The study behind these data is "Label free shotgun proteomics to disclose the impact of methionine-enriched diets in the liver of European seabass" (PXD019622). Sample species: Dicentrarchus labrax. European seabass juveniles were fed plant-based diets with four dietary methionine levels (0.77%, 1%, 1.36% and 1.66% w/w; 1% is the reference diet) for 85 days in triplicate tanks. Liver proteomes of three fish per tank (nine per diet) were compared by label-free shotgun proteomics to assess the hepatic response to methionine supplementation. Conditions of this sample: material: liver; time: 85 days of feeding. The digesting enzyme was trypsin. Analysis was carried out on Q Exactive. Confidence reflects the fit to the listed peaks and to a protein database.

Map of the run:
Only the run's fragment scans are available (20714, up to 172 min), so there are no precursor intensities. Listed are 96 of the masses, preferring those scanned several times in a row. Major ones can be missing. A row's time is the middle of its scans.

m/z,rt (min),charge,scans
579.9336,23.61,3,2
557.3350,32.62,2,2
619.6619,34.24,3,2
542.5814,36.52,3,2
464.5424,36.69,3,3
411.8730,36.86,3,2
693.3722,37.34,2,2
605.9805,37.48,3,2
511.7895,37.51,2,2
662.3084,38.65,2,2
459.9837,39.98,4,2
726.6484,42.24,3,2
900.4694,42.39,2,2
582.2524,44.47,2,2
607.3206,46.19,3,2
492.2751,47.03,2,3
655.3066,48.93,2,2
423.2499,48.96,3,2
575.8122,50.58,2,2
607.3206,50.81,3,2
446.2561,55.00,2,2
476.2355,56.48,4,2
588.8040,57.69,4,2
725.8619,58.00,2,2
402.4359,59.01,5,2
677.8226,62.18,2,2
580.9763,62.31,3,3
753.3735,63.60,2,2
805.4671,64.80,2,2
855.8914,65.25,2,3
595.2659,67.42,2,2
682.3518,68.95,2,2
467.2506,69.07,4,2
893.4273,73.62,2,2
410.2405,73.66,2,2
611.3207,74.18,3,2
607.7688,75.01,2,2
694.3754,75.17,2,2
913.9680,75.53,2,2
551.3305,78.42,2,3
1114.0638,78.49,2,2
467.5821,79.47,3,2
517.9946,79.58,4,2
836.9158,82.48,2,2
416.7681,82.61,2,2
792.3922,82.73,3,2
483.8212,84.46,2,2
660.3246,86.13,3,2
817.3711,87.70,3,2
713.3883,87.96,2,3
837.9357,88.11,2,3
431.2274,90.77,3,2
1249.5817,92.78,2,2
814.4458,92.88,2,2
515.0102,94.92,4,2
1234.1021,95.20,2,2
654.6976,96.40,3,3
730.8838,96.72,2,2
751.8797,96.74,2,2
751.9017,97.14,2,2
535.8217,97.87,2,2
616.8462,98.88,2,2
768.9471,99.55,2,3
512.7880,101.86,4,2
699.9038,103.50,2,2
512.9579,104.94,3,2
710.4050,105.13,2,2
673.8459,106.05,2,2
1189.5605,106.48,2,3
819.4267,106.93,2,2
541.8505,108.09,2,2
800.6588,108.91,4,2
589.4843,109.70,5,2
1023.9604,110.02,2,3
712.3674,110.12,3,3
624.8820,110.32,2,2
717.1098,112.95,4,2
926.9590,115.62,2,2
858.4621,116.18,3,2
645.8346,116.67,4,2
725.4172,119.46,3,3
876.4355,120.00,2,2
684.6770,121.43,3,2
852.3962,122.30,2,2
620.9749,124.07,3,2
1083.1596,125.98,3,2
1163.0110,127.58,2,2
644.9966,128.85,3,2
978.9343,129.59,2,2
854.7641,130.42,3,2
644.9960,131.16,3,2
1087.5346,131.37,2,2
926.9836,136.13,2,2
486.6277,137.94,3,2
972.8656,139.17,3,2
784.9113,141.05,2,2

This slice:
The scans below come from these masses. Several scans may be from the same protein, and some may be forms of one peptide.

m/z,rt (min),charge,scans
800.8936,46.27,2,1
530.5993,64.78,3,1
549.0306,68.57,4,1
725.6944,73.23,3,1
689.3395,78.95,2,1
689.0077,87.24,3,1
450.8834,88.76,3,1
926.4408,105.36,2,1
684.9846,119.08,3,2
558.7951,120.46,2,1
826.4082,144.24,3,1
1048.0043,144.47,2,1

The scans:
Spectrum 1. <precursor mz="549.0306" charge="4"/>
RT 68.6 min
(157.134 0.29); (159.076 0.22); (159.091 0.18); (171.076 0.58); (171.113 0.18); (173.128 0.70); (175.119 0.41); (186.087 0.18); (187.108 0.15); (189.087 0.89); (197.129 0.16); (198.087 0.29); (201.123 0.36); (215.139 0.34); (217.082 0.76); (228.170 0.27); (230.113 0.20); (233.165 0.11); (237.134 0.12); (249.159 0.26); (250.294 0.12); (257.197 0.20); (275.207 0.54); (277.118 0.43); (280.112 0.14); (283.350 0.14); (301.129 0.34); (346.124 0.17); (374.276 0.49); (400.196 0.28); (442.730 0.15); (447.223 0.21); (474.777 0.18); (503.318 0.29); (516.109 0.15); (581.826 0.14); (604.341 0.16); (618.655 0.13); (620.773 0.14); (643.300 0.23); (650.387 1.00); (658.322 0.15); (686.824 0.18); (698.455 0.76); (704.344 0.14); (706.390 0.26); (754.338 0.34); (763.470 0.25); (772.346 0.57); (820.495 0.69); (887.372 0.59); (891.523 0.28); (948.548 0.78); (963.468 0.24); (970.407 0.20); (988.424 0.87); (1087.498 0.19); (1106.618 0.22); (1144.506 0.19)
Match: TDELREEDVGTGAGLFEVKK
Probability correct: 99%
Source protein: T-complex protein 1 subunit gamma (cct3, A0A8P4GF24)
What each peak is: y2 (275.21), y3 (374.28), y4 (503.32), y5 (650.39), y6 (763.47), y7 (820.50), y8 (891.52), y9 (948.55), y9++ (474.78), y11 (1106.62), b2 (217.08), b3 (346.12), b8 (988.42), b9 (1087.50), b10 (1144.51), y2-H2O (257.20), b8-H2O (970.41), a2 (189.09), int GT (159.08), int GL (171.11), int GAG (186.09), int VK (228.17), int TGA (230.11), int FE (277.12), int GLFE (447.22)

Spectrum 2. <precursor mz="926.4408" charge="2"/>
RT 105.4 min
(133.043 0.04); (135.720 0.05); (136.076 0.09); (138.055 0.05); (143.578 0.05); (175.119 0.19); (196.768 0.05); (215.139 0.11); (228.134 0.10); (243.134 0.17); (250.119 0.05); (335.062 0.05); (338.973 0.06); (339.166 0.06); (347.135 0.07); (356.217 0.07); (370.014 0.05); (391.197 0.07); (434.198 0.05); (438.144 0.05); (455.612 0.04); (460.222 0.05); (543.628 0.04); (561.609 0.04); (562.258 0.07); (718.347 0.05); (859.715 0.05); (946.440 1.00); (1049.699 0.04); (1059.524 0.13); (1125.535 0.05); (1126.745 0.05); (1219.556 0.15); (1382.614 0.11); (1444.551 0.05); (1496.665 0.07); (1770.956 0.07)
Match: LELNYC[Carbamidomethyl]IPMGVQSGDR
Probability correct: 99%
Source protein: POTRA domain-containing protein (A0A8C4DSE8)
What each peak is: y1 (175.12), y4 (434.20), y5 (562.26), y7 (718.35), y9 (946.44), y10 (1059.52), y11 (1219.56), y12 (1382.61), y13 (1496.67), b2 (243.13), b3 (356.22), a2 (215.14), int LN (228.13), int LNY (391.20), int NYC[Carbamidomethyl] (438.14), C(cam) immonium (133.04), Y immonium (136.08)

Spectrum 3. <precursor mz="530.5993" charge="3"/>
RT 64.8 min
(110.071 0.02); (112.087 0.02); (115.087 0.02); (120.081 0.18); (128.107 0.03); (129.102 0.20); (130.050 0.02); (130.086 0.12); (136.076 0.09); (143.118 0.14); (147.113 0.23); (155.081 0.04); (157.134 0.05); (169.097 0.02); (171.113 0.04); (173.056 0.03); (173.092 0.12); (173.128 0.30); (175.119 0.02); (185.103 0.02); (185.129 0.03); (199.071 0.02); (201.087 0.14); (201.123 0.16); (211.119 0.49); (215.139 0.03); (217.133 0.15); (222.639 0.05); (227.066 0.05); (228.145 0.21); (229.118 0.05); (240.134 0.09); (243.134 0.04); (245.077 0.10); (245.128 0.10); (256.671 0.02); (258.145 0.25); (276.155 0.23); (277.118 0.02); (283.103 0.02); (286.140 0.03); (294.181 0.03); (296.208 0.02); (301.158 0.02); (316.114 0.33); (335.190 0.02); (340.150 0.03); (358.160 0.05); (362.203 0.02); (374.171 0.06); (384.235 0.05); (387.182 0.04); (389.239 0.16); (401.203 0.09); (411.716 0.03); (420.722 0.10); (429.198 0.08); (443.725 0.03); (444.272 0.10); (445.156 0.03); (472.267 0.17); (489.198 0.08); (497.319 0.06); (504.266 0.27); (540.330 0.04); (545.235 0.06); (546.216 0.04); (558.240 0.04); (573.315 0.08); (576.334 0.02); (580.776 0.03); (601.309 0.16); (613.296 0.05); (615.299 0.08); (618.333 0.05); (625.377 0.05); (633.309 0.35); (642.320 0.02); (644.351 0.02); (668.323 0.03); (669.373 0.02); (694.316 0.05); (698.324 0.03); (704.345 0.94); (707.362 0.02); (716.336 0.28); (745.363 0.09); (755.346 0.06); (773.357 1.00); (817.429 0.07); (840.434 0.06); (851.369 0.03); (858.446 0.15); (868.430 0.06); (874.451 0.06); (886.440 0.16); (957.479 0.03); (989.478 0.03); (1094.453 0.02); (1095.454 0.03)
Match: ARPFEDGLAEDIEK
Probability correct: 99%
Source protein: Elongation factor 2 (LOC127349691, A0A8C4GKB0)
What each peak is: y1 (147.11), y2 (276.16), y3 (389.24), y4 (504.27), y5 (633.31), y6 (704.35), y7 (817.43), y8 (874.45), y9 (989.48), b2 (228.15), b4 (472.27), b5 (601.31), b5++ (301.16), b6 (716.34), b7 (773.36), b7++ (387.18), b8 (886.44), b8++ (443.73), b9 (957.48), y1-H2O (129.10), y1-NH3 (130.09), y2-H2O (258.15), y5-H2O (615.30), b2-NH3 (211.12), b6-H2O (698.32), b7-H2O (755.35), b8-H2O (868.43), a4 (444.27), a5 (573.32), a7 (745.36), a8 (858.45), int GL-CO (143.12), int LA-CO (157.13), int GL (171.11), int DG (173.06), int AE-CO (173.09), int LA (185.13), int AE (201.09), int DI-CO (201.12), int IE-CO (215.14), int PF-CO (217.13), int ED-H2O (227.07), int DI (229.12), int IE (243.13), int ED (245.08), int PF (245.13), int FE (277.12), int DGL (286.14), int AED (316.11), int EDI-H2O (340.15), int EDI (358.16), int PFE (374.17), int LAED (429.20), int PFED (489.20), int PFEDG (546.22), R-NH3 immonium (112.09), F immonium (120.08)

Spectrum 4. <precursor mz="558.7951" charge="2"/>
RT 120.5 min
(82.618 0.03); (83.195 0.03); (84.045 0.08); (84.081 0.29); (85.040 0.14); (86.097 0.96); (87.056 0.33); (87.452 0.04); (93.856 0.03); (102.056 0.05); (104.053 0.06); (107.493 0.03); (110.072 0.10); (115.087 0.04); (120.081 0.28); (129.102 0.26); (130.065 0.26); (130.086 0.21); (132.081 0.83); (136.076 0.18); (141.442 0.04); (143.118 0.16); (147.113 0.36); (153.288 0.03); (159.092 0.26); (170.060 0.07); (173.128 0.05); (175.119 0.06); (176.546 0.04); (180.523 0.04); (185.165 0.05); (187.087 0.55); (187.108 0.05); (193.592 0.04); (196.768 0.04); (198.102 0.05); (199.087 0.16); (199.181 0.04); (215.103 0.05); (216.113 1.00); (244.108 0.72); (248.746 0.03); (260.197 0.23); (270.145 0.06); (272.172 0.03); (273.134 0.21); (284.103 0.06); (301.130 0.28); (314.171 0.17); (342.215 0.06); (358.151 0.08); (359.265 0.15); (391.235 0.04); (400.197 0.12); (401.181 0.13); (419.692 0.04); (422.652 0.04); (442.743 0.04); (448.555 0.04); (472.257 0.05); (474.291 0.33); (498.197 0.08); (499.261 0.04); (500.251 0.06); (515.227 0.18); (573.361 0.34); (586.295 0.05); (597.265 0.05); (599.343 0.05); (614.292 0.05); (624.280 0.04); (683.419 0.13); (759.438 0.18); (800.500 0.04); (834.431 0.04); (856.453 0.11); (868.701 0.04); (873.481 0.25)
Match: GWNWVDVIK
Probability correct: 99%
Source protein: RWD domain-containing protein (rwdd, A0A8P4GE92)
What each peak is: y1 (147.11), y2 (260.20), y3 (359.27), y4 (474.29), y5 (573.36), y6 (759.44), y7 (873.48), b2 (244.11), b3 (358.15), y1-H2O (129.10), y1-NH3 (130.09), y7-NH3 (856.45), a2 (216.11), int VD-CO (187.11), int VD (215.10), int WN-CO (273.13), int WN (301.13), int VDV (314.17), int NWV (400.20), int WVD (401.18), int WVDV (500.25), int NWVD (515.23), K-NH3 immonium (84.08), L/I immonium (86.10), N immonium (87.06), W immonium (159.09)

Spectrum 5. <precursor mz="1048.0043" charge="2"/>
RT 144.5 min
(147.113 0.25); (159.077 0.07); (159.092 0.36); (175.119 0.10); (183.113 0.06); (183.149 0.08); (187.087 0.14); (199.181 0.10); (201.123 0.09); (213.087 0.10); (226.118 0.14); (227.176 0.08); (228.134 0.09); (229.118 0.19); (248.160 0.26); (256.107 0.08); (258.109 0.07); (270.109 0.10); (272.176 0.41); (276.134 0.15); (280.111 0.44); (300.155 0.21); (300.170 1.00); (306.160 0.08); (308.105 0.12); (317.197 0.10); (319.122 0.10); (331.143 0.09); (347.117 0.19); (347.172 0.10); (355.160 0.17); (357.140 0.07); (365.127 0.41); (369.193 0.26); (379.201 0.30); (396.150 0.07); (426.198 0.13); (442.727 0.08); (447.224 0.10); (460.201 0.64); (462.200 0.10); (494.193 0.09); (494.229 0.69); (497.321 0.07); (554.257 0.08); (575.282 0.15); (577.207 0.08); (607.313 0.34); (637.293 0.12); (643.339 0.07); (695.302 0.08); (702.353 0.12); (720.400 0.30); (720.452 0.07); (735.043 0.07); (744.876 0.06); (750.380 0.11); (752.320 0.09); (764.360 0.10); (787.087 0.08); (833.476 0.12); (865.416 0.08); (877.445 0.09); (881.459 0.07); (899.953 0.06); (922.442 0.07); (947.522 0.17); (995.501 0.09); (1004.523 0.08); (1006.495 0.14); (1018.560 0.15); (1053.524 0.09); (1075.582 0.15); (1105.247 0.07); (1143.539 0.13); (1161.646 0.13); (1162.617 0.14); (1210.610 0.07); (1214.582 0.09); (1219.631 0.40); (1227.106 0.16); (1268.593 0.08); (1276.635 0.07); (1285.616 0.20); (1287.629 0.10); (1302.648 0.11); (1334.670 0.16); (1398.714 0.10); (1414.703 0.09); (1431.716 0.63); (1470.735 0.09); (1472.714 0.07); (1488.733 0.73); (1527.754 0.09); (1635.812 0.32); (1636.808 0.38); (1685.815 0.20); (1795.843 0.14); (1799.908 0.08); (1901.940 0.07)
Match: IWC[Carbamidomethyl]FGPDGSGANLLIDMTK
Probability correct: 99%
Source protein: a variant or close relative of Elongation factor 2 (LOC127349691, A0A8C4GKB0)
What each peak is: y1 (147.11), y2 (248.16), y3 (379.20), y4 (494.23), y5 (607.31), y6 (720.40), y7 (833.48), y8 (947.52), y9 (1018.56), y10 (1075.58), y11 (1162.62), y12 (1219.63), y13 (1334.67), y14 (1431.72), y15 (1488.73), y15++ (744.88), y16 (1635.81), y17 (1795.84), b2 (300.17), b3 (460.20), y14-NH3 (1414.70), y15-H2O (1470.74), a2 (272.18), int LL-CO (199.18), int ID-CO (201.12), int PD (213.09), int LL (227.18), int NL (228.13), int ID (229.12), int GPD (270.11), int C[Carbamidomethyl]F-CO (280.11), int C[Carbamidomethyl]F (308.11), int WC[Carbamidomethyl]-CO (319.12), int WC[Carbamidomethyl] (347.12), int PDGS (357.14), int C[Carbamidomethyl]FG (365.13), W immonium (159.09), y16 iso1 (1636.81)

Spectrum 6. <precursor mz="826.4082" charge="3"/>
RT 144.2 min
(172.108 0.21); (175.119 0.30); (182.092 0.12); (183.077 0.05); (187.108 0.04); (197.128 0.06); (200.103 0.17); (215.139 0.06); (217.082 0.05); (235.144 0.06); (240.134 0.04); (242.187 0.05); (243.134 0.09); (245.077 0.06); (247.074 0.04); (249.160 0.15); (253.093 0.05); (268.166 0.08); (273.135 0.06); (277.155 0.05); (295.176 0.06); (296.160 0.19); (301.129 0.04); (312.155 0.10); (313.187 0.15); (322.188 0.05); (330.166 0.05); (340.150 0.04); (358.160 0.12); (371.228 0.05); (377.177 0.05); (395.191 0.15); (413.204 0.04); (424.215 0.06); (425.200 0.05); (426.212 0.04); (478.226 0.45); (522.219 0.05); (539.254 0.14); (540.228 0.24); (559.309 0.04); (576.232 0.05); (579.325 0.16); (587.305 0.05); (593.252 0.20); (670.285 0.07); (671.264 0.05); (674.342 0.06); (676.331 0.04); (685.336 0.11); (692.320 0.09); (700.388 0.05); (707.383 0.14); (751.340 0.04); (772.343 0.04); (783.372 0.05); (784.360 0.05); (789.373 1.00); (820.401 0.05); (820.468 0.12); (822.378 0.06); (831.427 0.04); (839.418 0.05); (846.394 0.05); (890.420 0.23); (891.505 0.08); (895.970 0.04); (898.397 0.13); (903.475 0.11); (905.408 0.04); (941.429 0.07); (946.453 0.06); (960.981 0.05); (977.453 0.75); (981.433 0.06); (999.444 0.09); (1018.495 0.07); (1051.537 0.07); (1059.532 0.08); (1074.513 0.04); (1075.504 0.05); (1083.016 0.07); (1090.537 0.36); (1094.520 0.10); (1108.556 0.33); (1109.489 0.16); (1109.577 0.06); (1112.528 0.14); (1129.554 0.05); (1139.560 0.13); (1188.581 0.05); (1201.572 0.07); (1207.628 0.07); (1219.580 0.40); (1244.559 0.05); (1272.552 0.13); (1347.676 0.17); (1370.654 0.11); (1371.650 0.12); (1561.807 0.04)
Match: QALEDMLDTLKEISTPVDTSDR
Probability correct: 99%
Source protein: T-complex protein 1 subunit gamma (cct3, A0A8P4GF24)
What each peak is: y1 (175.12), y3 (377.18), y4 (478.23), y5 (593.25), y6 (692.32), y7 (789.37), y7++ (395.19), y8 (890.42), y9 (977.45), y10 (1090.54), y11 (1219.58), y12 (1347.68), y12++ (674.34), y14 (1561.81), y17++ (960.98), y18++ (1018.50), y19++ (1083.02), y20++ (1139.56), b2 (200.10), b3 (313.19), y7-NH3 (772.34), y11-H2O (1201.57), y19-NH3++ (1074.51), b2-H2O (182.09), b2-NH3 (183.08), b3-H2O (295.18), b3-NH3 (296.16), b4-H2O (424.22), b4-NH3 (425.20), b5-NH3 (540.23), b6-H2O (670.29), b6-NH3 (671.26), b7-H2O (783.37), b7-NH3 (784.36), b8-H2O (898.40), b9-H2O (999.44), b10-H2O (1112.53), b12-NH3 (1370.65), b12-H2O++ (685.34), a2 (172.11), parent-H2O+++ (820.40), int PV (197.13), int TL (215.14), int DT (217.08), int LK (242.19), int LE (243.13), int ED (245.08), int DM (247.07), int PVD (312.16), int LDT (330.17), int LED-H2O (340.15), int LED (358.16), int LKE (371.23), int TPVD (413.20), b12-NH3 iso1 (1371.65)

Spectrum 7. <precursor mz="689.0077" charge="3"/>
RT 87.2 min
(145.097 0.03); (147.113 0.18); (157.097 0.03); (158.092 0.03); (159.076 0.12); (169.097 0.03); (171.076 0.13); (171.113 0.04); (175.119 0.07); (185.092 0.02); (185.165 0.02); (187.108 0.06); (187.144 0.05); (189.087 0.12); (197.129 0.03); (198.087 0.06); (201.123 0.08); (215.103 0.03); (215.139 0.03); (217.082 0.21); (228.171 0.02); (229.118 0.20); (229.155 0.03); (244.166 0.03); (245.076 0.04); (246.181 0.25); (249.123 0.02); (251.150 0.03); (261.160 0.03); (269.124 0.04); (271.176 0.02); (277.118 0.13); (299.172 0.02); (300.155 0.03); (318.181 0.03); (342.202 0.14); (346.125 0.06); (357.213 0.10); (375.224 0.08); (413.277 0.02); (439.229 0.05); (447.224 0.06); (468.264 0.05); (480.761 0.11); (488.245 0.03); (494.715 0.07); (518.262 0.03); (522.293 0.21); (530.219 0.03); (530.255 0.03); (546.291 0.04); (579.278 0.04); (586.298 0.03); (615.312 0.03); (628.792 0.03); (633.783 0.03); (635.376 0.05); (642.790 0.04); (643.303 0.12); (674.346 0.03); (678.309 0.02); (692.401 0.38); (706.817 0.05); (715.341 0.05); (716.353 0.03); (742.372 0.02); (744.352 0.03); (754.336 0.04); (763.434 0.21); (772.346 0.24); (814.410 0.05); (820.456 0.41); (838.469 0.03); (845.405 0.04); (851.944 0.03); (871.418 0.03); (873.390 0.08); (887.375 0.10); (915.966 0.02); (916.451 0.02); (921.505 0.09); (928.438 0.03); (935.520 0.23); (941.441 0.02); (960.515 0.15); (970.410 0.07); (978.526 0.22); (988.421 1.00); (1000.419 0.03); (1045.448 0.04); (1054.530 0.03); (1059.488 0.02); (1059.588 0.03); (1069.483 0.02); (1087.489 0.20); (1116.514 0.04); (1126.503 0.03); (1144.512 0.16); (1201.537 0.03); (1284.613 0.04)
Against scan 1, this peptide measures about 128.09 Da lighter. The peaks in common include that scan's b2, b3, b8, b9 and b10. Shifted by that mass: that scan's y2 to 147.11 (y1 here), y3 to 246.18 (y2 here), y4 to 375.22 (y3 here), y5 to 522.29 (y4 here), y6 to 635.38 (y5 here).
Match: TDELREEDVGTGAGLFEVK
Probability correct: 99%
Source protein: T-complex protein 1 subunit gamma (cct3, A0A8P4GF24)
What each peak is: y1 (147.11), y2 (246.18), y3 (375.22), y4 (522.29), y5 (635.38), y6 (692.40), y7 (763.43), y8 (820.46), y9 (921.51), y10 (978.53), b2 (217.08), b3 (346.13), b5 (615.31), b6 (744.35), b7 (873.39), b8 (988.42), b8++ (494.72), b9 (1087.49), b10 (1144.51), y2-H2O (228.17), y2-NH3 (229.16), y3-H2O (357.21), y10-H2O (960.52), y10-H2O++ (480.76), y11-H2O (1059.59), y16-NH3++ (851.94), y17-H2O++ (915.97), y17-NH3++ (916.45), b8-H2O (970.41), b9-H2O (1069.48), b10-H2O (1126.50), b12-H2O++ (642.79), b13-H2O++ (678.31), b14-H2O++ (706.82), a2 (189.09), a6 (716.35), a7 (845.41), a9 (1059.49), a10 (1116.51), int VG (157.10), int GT (159.08), int GL (171.11), int DV-CO (187.11), int EV-CO (201.12), int DV (215.10), int EV (229.12), int DE (245.08), int FE-CO (249.12), int LF (261.16), int FE (277.12), int GAGL (299.17), int GLF (318.18), int GLFE (447.22), int REED (530.22)

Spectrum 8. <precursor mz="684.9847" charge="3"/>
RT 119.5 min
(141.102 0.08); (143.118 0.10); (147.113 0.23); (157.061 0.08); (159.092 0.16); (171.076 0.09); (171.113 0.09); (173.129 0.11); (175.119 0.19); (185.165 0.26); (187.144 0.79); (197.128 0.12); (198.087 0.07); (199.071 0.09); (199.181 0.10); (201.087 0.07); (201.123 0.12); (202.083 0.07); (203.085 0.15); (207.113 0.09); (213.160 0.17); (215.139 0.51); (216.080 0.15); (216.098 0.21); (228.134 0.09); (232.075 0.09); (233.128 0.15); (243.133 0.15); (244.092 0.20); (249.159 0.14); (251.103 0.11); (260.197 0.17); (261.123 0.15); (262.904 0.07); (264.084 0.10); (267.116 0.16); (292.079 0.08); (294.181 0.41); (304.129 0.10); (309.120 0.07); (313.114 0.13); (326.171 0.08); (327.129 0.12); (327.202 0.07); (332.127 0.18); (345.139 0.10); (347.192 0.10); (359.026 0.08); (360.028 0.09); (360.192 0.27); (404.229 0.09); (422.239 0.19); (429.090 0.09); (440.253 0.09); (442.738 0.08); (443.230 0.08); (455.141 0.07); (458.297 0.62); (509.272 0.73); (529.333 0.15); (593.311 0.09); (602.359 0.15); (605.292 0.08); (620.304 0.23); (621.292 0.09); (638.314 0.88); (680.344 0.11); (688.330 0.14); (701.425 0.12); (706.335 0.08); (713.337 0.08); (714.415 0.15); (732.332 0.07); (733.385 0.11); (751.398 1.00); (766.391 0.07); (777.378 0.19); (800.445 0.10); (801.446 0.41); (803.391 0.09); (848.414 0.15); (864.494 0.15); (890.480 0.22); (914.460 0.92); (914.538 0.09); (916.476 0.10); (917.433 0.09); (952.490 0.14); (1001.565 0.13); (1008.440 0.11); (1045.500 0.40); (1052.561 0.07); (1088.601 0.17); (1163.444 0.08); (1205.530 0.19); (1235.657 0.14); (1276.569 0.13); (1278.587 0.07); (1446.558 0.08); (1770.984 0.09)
Match: none found

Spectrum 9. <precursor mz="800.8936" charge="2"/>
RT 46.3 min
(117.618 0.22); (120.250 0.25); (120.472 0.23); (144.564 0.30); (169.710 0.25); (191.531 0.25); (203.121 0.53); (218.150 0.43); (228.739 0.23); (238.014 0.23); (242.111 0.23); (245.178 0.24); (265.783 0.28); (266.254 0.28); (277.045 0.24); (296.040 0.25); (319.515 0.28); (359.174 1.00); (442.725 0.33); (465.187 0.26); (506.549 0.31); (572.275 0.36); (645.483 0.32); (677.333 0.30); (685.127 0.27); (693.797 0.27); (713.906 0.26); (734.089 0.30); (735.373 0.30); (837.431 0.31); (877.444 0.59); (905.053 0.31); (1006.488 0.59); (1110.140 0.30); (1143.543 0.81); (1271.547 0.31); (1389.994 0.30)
Match: MVQVHELSC[Carbamidomethyl]EGIAK
Probability correct: 99%
Source protein: Protein transport protein SEC23 (sec23b, A0A8C4IDX6)
What each peak is: y2 (218.15), y6 (677.33), y8 (877.44), y9 (1006.49), y10 (1143.54), y10++ (572.28), y13++ (735.37), b3 (359.17), b7 (837.43), a2 (203.12)

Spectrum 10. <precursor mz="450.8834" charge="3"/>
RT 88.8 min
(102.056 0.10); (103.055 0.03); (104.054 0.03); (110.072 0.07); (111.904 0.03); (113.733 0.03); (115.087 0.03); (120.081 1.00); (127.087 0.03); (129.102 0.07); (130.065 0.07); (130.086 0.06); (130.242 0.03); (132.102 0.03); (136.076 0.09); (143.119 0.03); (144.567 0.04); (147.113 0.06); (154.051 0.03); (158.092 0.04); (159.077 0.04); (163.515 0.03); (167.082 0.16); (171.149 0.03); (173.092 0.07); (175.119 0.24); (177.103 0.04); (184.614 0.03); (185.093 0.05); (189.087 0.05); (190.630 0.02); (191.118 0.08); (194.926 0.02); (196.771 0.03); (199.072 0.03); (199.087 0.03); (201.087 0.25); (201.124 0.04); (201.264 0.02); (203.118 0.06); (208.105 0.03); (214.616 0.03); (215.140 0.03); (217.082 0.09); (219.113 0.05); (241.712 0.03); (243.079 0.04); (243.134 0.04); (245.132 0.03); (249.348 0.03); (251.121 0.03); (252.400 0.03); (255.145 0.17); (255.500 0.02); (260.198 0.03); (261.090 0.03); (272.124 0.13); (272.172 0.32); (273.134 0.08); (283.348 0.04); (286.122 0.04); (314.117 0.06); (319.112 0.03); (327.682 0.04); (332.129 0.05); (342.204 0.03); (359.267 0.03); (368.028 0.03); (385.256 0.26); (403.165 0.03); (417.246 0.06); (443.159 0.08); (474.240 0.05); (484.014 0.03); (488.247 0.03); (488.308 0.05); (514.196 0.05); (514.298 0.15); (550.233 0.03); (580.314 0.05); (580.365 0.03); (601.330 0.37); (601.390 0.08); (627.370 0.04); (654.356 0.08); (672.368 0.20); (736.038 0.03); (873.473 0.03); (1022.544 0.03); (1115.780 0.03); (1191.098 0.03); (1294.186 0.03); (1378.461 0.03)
Match: EMAEAFASEIPR
Probability correct: 99%
Source protein: AP-2 complex subunit alpha (A0A8P4KE59)
What each peak is: y1 (175.12), y2 (272.17), y3 (385.26), y4 (514.30), y5 (601.33), y6 (672.37), b2 (261.09), b3 (332.13), y1-NH3 (158.09), y2-NH3 (255.15), y6-H2O (654.36), y6-H2O++ (327.68), b2-H2O (243.08), b3-H2O (314.12), b4-H2O (443.16), b5-H2O (514.20), a1 (102.06), int AS (159.08), int AE-CO (173.09), int SE-CO (189.09), int AF-CO (191.12), int SE-H2O (199.07), int AE (201.09), int EI-CO (215.14), int SE (217.08), int AF (219.11), int EI (243.13), int AEA (272.12), int MAEA (403.17), M immonium (104.05), F immonium (120.08)

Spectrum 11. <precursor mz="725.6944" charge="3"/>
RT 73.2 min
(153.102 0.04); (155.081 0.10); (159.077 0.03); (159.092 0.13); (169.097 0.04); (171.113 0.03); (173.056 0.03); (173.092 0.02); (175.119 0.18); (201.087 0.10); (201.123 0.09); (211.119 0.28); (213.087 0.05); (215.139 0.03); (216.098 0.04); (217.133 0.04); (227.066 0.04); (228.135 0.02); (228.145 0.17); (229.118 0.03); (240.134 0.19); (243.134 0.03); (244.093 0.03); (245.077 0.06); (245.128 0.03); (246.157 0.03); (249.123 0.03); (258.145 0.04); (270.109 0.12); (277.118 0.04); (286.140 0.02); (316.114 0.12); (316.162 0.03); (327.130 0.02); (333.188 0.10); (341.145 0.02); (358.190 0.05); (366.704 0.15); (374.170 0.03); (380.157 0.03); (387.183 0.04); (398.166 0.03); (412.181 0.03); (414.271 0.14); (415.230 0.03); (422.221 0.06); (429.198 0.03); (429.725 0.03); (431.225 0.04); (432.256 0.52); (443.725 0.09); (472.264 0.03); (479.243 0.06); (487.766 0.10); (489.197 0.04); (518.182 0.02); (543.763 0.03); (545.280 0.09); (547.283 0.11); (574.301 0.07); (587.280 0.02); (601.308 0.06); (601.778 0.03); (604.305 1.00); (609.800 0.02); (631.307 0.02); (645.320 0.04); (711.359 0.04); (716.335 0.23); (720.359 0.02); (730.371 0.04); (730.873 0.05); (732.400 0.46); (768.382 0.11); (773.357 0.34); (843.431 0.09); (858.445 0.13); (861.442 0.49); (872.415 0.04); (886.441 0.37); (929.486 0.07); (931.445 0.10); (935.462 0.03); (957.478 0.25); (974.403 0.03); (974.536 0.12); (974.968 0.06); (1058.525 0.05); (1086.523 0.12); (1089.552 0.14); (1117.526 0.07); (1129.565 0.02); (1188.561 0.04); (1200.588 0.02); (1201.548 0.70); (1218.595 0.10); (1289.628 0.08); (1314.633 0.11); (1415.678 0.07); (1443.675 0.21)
Relative to scan 3, the neutral mass is about 585.29 Da heavier. Recurring here: scan 3's b4, b5, b6, b7, b7++, b8, b8++ and b9. Moved by the same mass: scan 3's y1 to 732.40 (y7 here), y2 to 861.44 (y8 here), y4 to 1089.55 (y10 here), y5 to 1218.60 (y11 here), y6 to 1289.63 (y12 here).
Match: ARPFEDGLAEDIEKGDVSAR
Probability correct: 99%
Source protein: Elongation factor 2 (LOC127349691, A0A8C4GKB0)
What each peak is: y1 (175.12), y2 (246.16), y3 (333.19), y4 (432.26), y5 (547.28), y6 (604.31), y7 (732.40), y7++ (366.70), y8 (861.44), y8++ (431.23), y9++ (487.77), y10 (1089.55), y10++ (545.28), y11 (1218.60), y11++ (609.80), y12 (1289.63), y12++ (645.32), y14++ (730.37), b2 (228.15), b4 (472.26), b5 (601.31), b6 (716.34), b7 (773.36), b7++ (387.18), b8 (886.44), b8++ (443.73), b9 (957.48), b9++ (479.24), b10 (1086.52), b10++ (543.76), b11 (1201.55), b12 (1314.63), b13 (1443.68), b16++ (872.42), y3-NH3 (316.16), y4-NH3 (415.23), y6-NH3 (587.28), y7-NH3++ (358.19), y8-H2O (843.43), y8-H2O++ (422.22), y11-H2O (1200.59), b2-NH3 (211.12), a8 (858.45), a9 (929.49), a10 (1058.53), a13 (1415.68), int SA (159.08), int GL (171.11), int DG (173.06), int AE-CO (173.09), int AE (201.09), int DI-CO (201.12), int IE-CO (215.14), int PF-CO (217.13), int ED-H2O (227.07), int DI (229.12), int EK-H2O (240.13), int IE (243.13), int ED (245.08), int PF (245.13), int FE-CO (249.12), int EK (258.15), int FE (277.12), int DGL (286.14), int AED (316.11), int PFE (374.17), int LAED (429.20), int PFED (489.20), y14++ iso1 (730.87)

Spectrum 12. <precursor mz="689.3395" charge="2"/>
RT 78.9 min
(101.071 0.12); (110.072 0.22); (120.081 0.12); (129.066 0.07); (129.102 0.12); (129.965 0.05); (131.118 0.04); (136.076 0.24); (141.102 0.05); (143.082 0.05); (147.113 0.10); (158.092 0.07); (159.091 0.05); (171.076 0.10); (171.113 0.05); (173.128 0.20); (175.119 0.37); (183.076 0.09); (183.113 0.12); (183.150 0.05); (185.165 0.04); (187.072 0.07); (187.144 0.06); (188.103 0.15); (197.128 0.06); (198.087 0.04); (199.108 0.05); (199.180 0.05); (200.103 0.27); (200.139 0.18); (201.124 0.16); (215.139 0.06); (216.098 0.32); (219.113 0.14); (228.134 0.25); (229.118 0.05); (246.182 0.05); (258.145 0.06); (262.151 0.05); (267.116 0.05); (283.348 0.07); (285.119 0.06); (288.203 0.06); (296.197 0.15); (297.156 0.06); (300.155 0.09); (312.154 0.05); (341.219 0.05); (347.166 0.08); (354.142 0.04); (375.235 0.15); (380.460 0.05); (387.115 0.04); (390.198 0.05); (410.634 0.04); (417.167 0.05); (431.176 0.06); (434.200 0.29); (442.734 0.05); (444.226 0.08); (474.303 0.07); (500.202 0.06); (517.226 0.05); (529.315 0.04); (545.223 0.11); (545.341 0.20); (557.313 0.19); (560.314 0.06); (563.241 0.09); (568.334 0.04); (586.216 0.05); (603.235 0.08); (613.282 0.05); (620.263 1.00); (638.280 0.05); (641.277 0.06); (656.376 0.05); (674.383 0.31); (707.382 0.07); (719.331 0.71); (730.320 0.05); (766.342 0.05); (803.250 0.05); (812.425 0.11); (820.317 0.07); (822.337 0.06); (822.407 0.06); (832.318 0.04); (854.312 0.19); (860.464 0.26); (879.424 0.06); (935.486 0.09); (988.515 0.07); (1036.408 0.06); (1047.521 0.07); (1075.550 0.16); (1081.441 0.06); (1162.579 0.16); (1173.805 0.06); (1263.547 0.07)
Match: NTSSQWEAVLSR
Probability correct: 99%
Source protein: TRIO and F-actin binding protein b (triobpb, A0A8P4KKL8)
What each peak is: y1 (175.12), y2 (262.15), y3 (375.24), y4 (474.30), y5 (545.34), y6 (674.38), y7 (860.46), y8 (988.52), y9 (1075.55), y10 (1162.58), b2 (216.10), y1-NH3 (158.09), y6-H2O (656.38), b2-H2O (198.09), b3-H2O (285.12), a2 (188.10), int EAV (300.16), Q immonium (101.07), W immonium (159.09)

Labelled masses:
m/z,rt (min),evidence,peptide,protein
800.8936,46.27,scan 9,MVQVHELSC[Carbamidomethyl]EGIAK,sec23b
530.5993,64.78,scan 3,ARPFEDGLAEDIEK,Elongation factor 2 (A0A8C4GKB0)
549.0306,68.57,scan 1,TDELREEDVGTGAGLFEVKK,cct3
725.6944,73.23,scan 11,ARPFEDGLAEDIEKGDVSAR,Elongation factor 2 (A0A8C4GKB0)
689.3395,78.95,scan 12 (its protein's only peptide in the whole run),NTSSQWEAVLSR,triobpb (rests on one peptide)
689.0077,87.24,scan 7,TDELREEDVGTGAGLFEVK,cct3
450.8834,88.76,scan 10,EMAEAFASEIPR,AP-2 complex subunit alpha (A0A8P4KE59)
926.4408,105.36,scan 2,LELNYC[Carbamidomethyl]IPMGVQSGDR,POTRA domain-containing protein (A0A8C4DSE8)
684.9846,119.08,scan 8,unlabelled,-
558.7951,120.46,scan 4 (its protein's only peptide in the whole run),GWNWVDVIK,rwdd (rests on one peptide)
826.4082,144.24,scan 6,QALEDMLDTLKEISTPVDTSDR,cct3
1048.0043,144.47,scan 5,IWC[Carbamidomethyl]FGPDGSGANLLIDMTK,a variant or close relative of Elongation factor 2 (A0A8C4GKB0)

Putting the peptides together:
- Scans 1, 6 and 7: 3 peptides of T-complex protein 1 subunit gamma (cct3, A0A8P4GF24). These scans cover residues 127-148 and 334-353 of its 540 residues.
- Scans 3, 5 and 11: 3 peptides of Elongation factor 2 (LOC127349691, A0A8C4GKB0) or of its close relatives.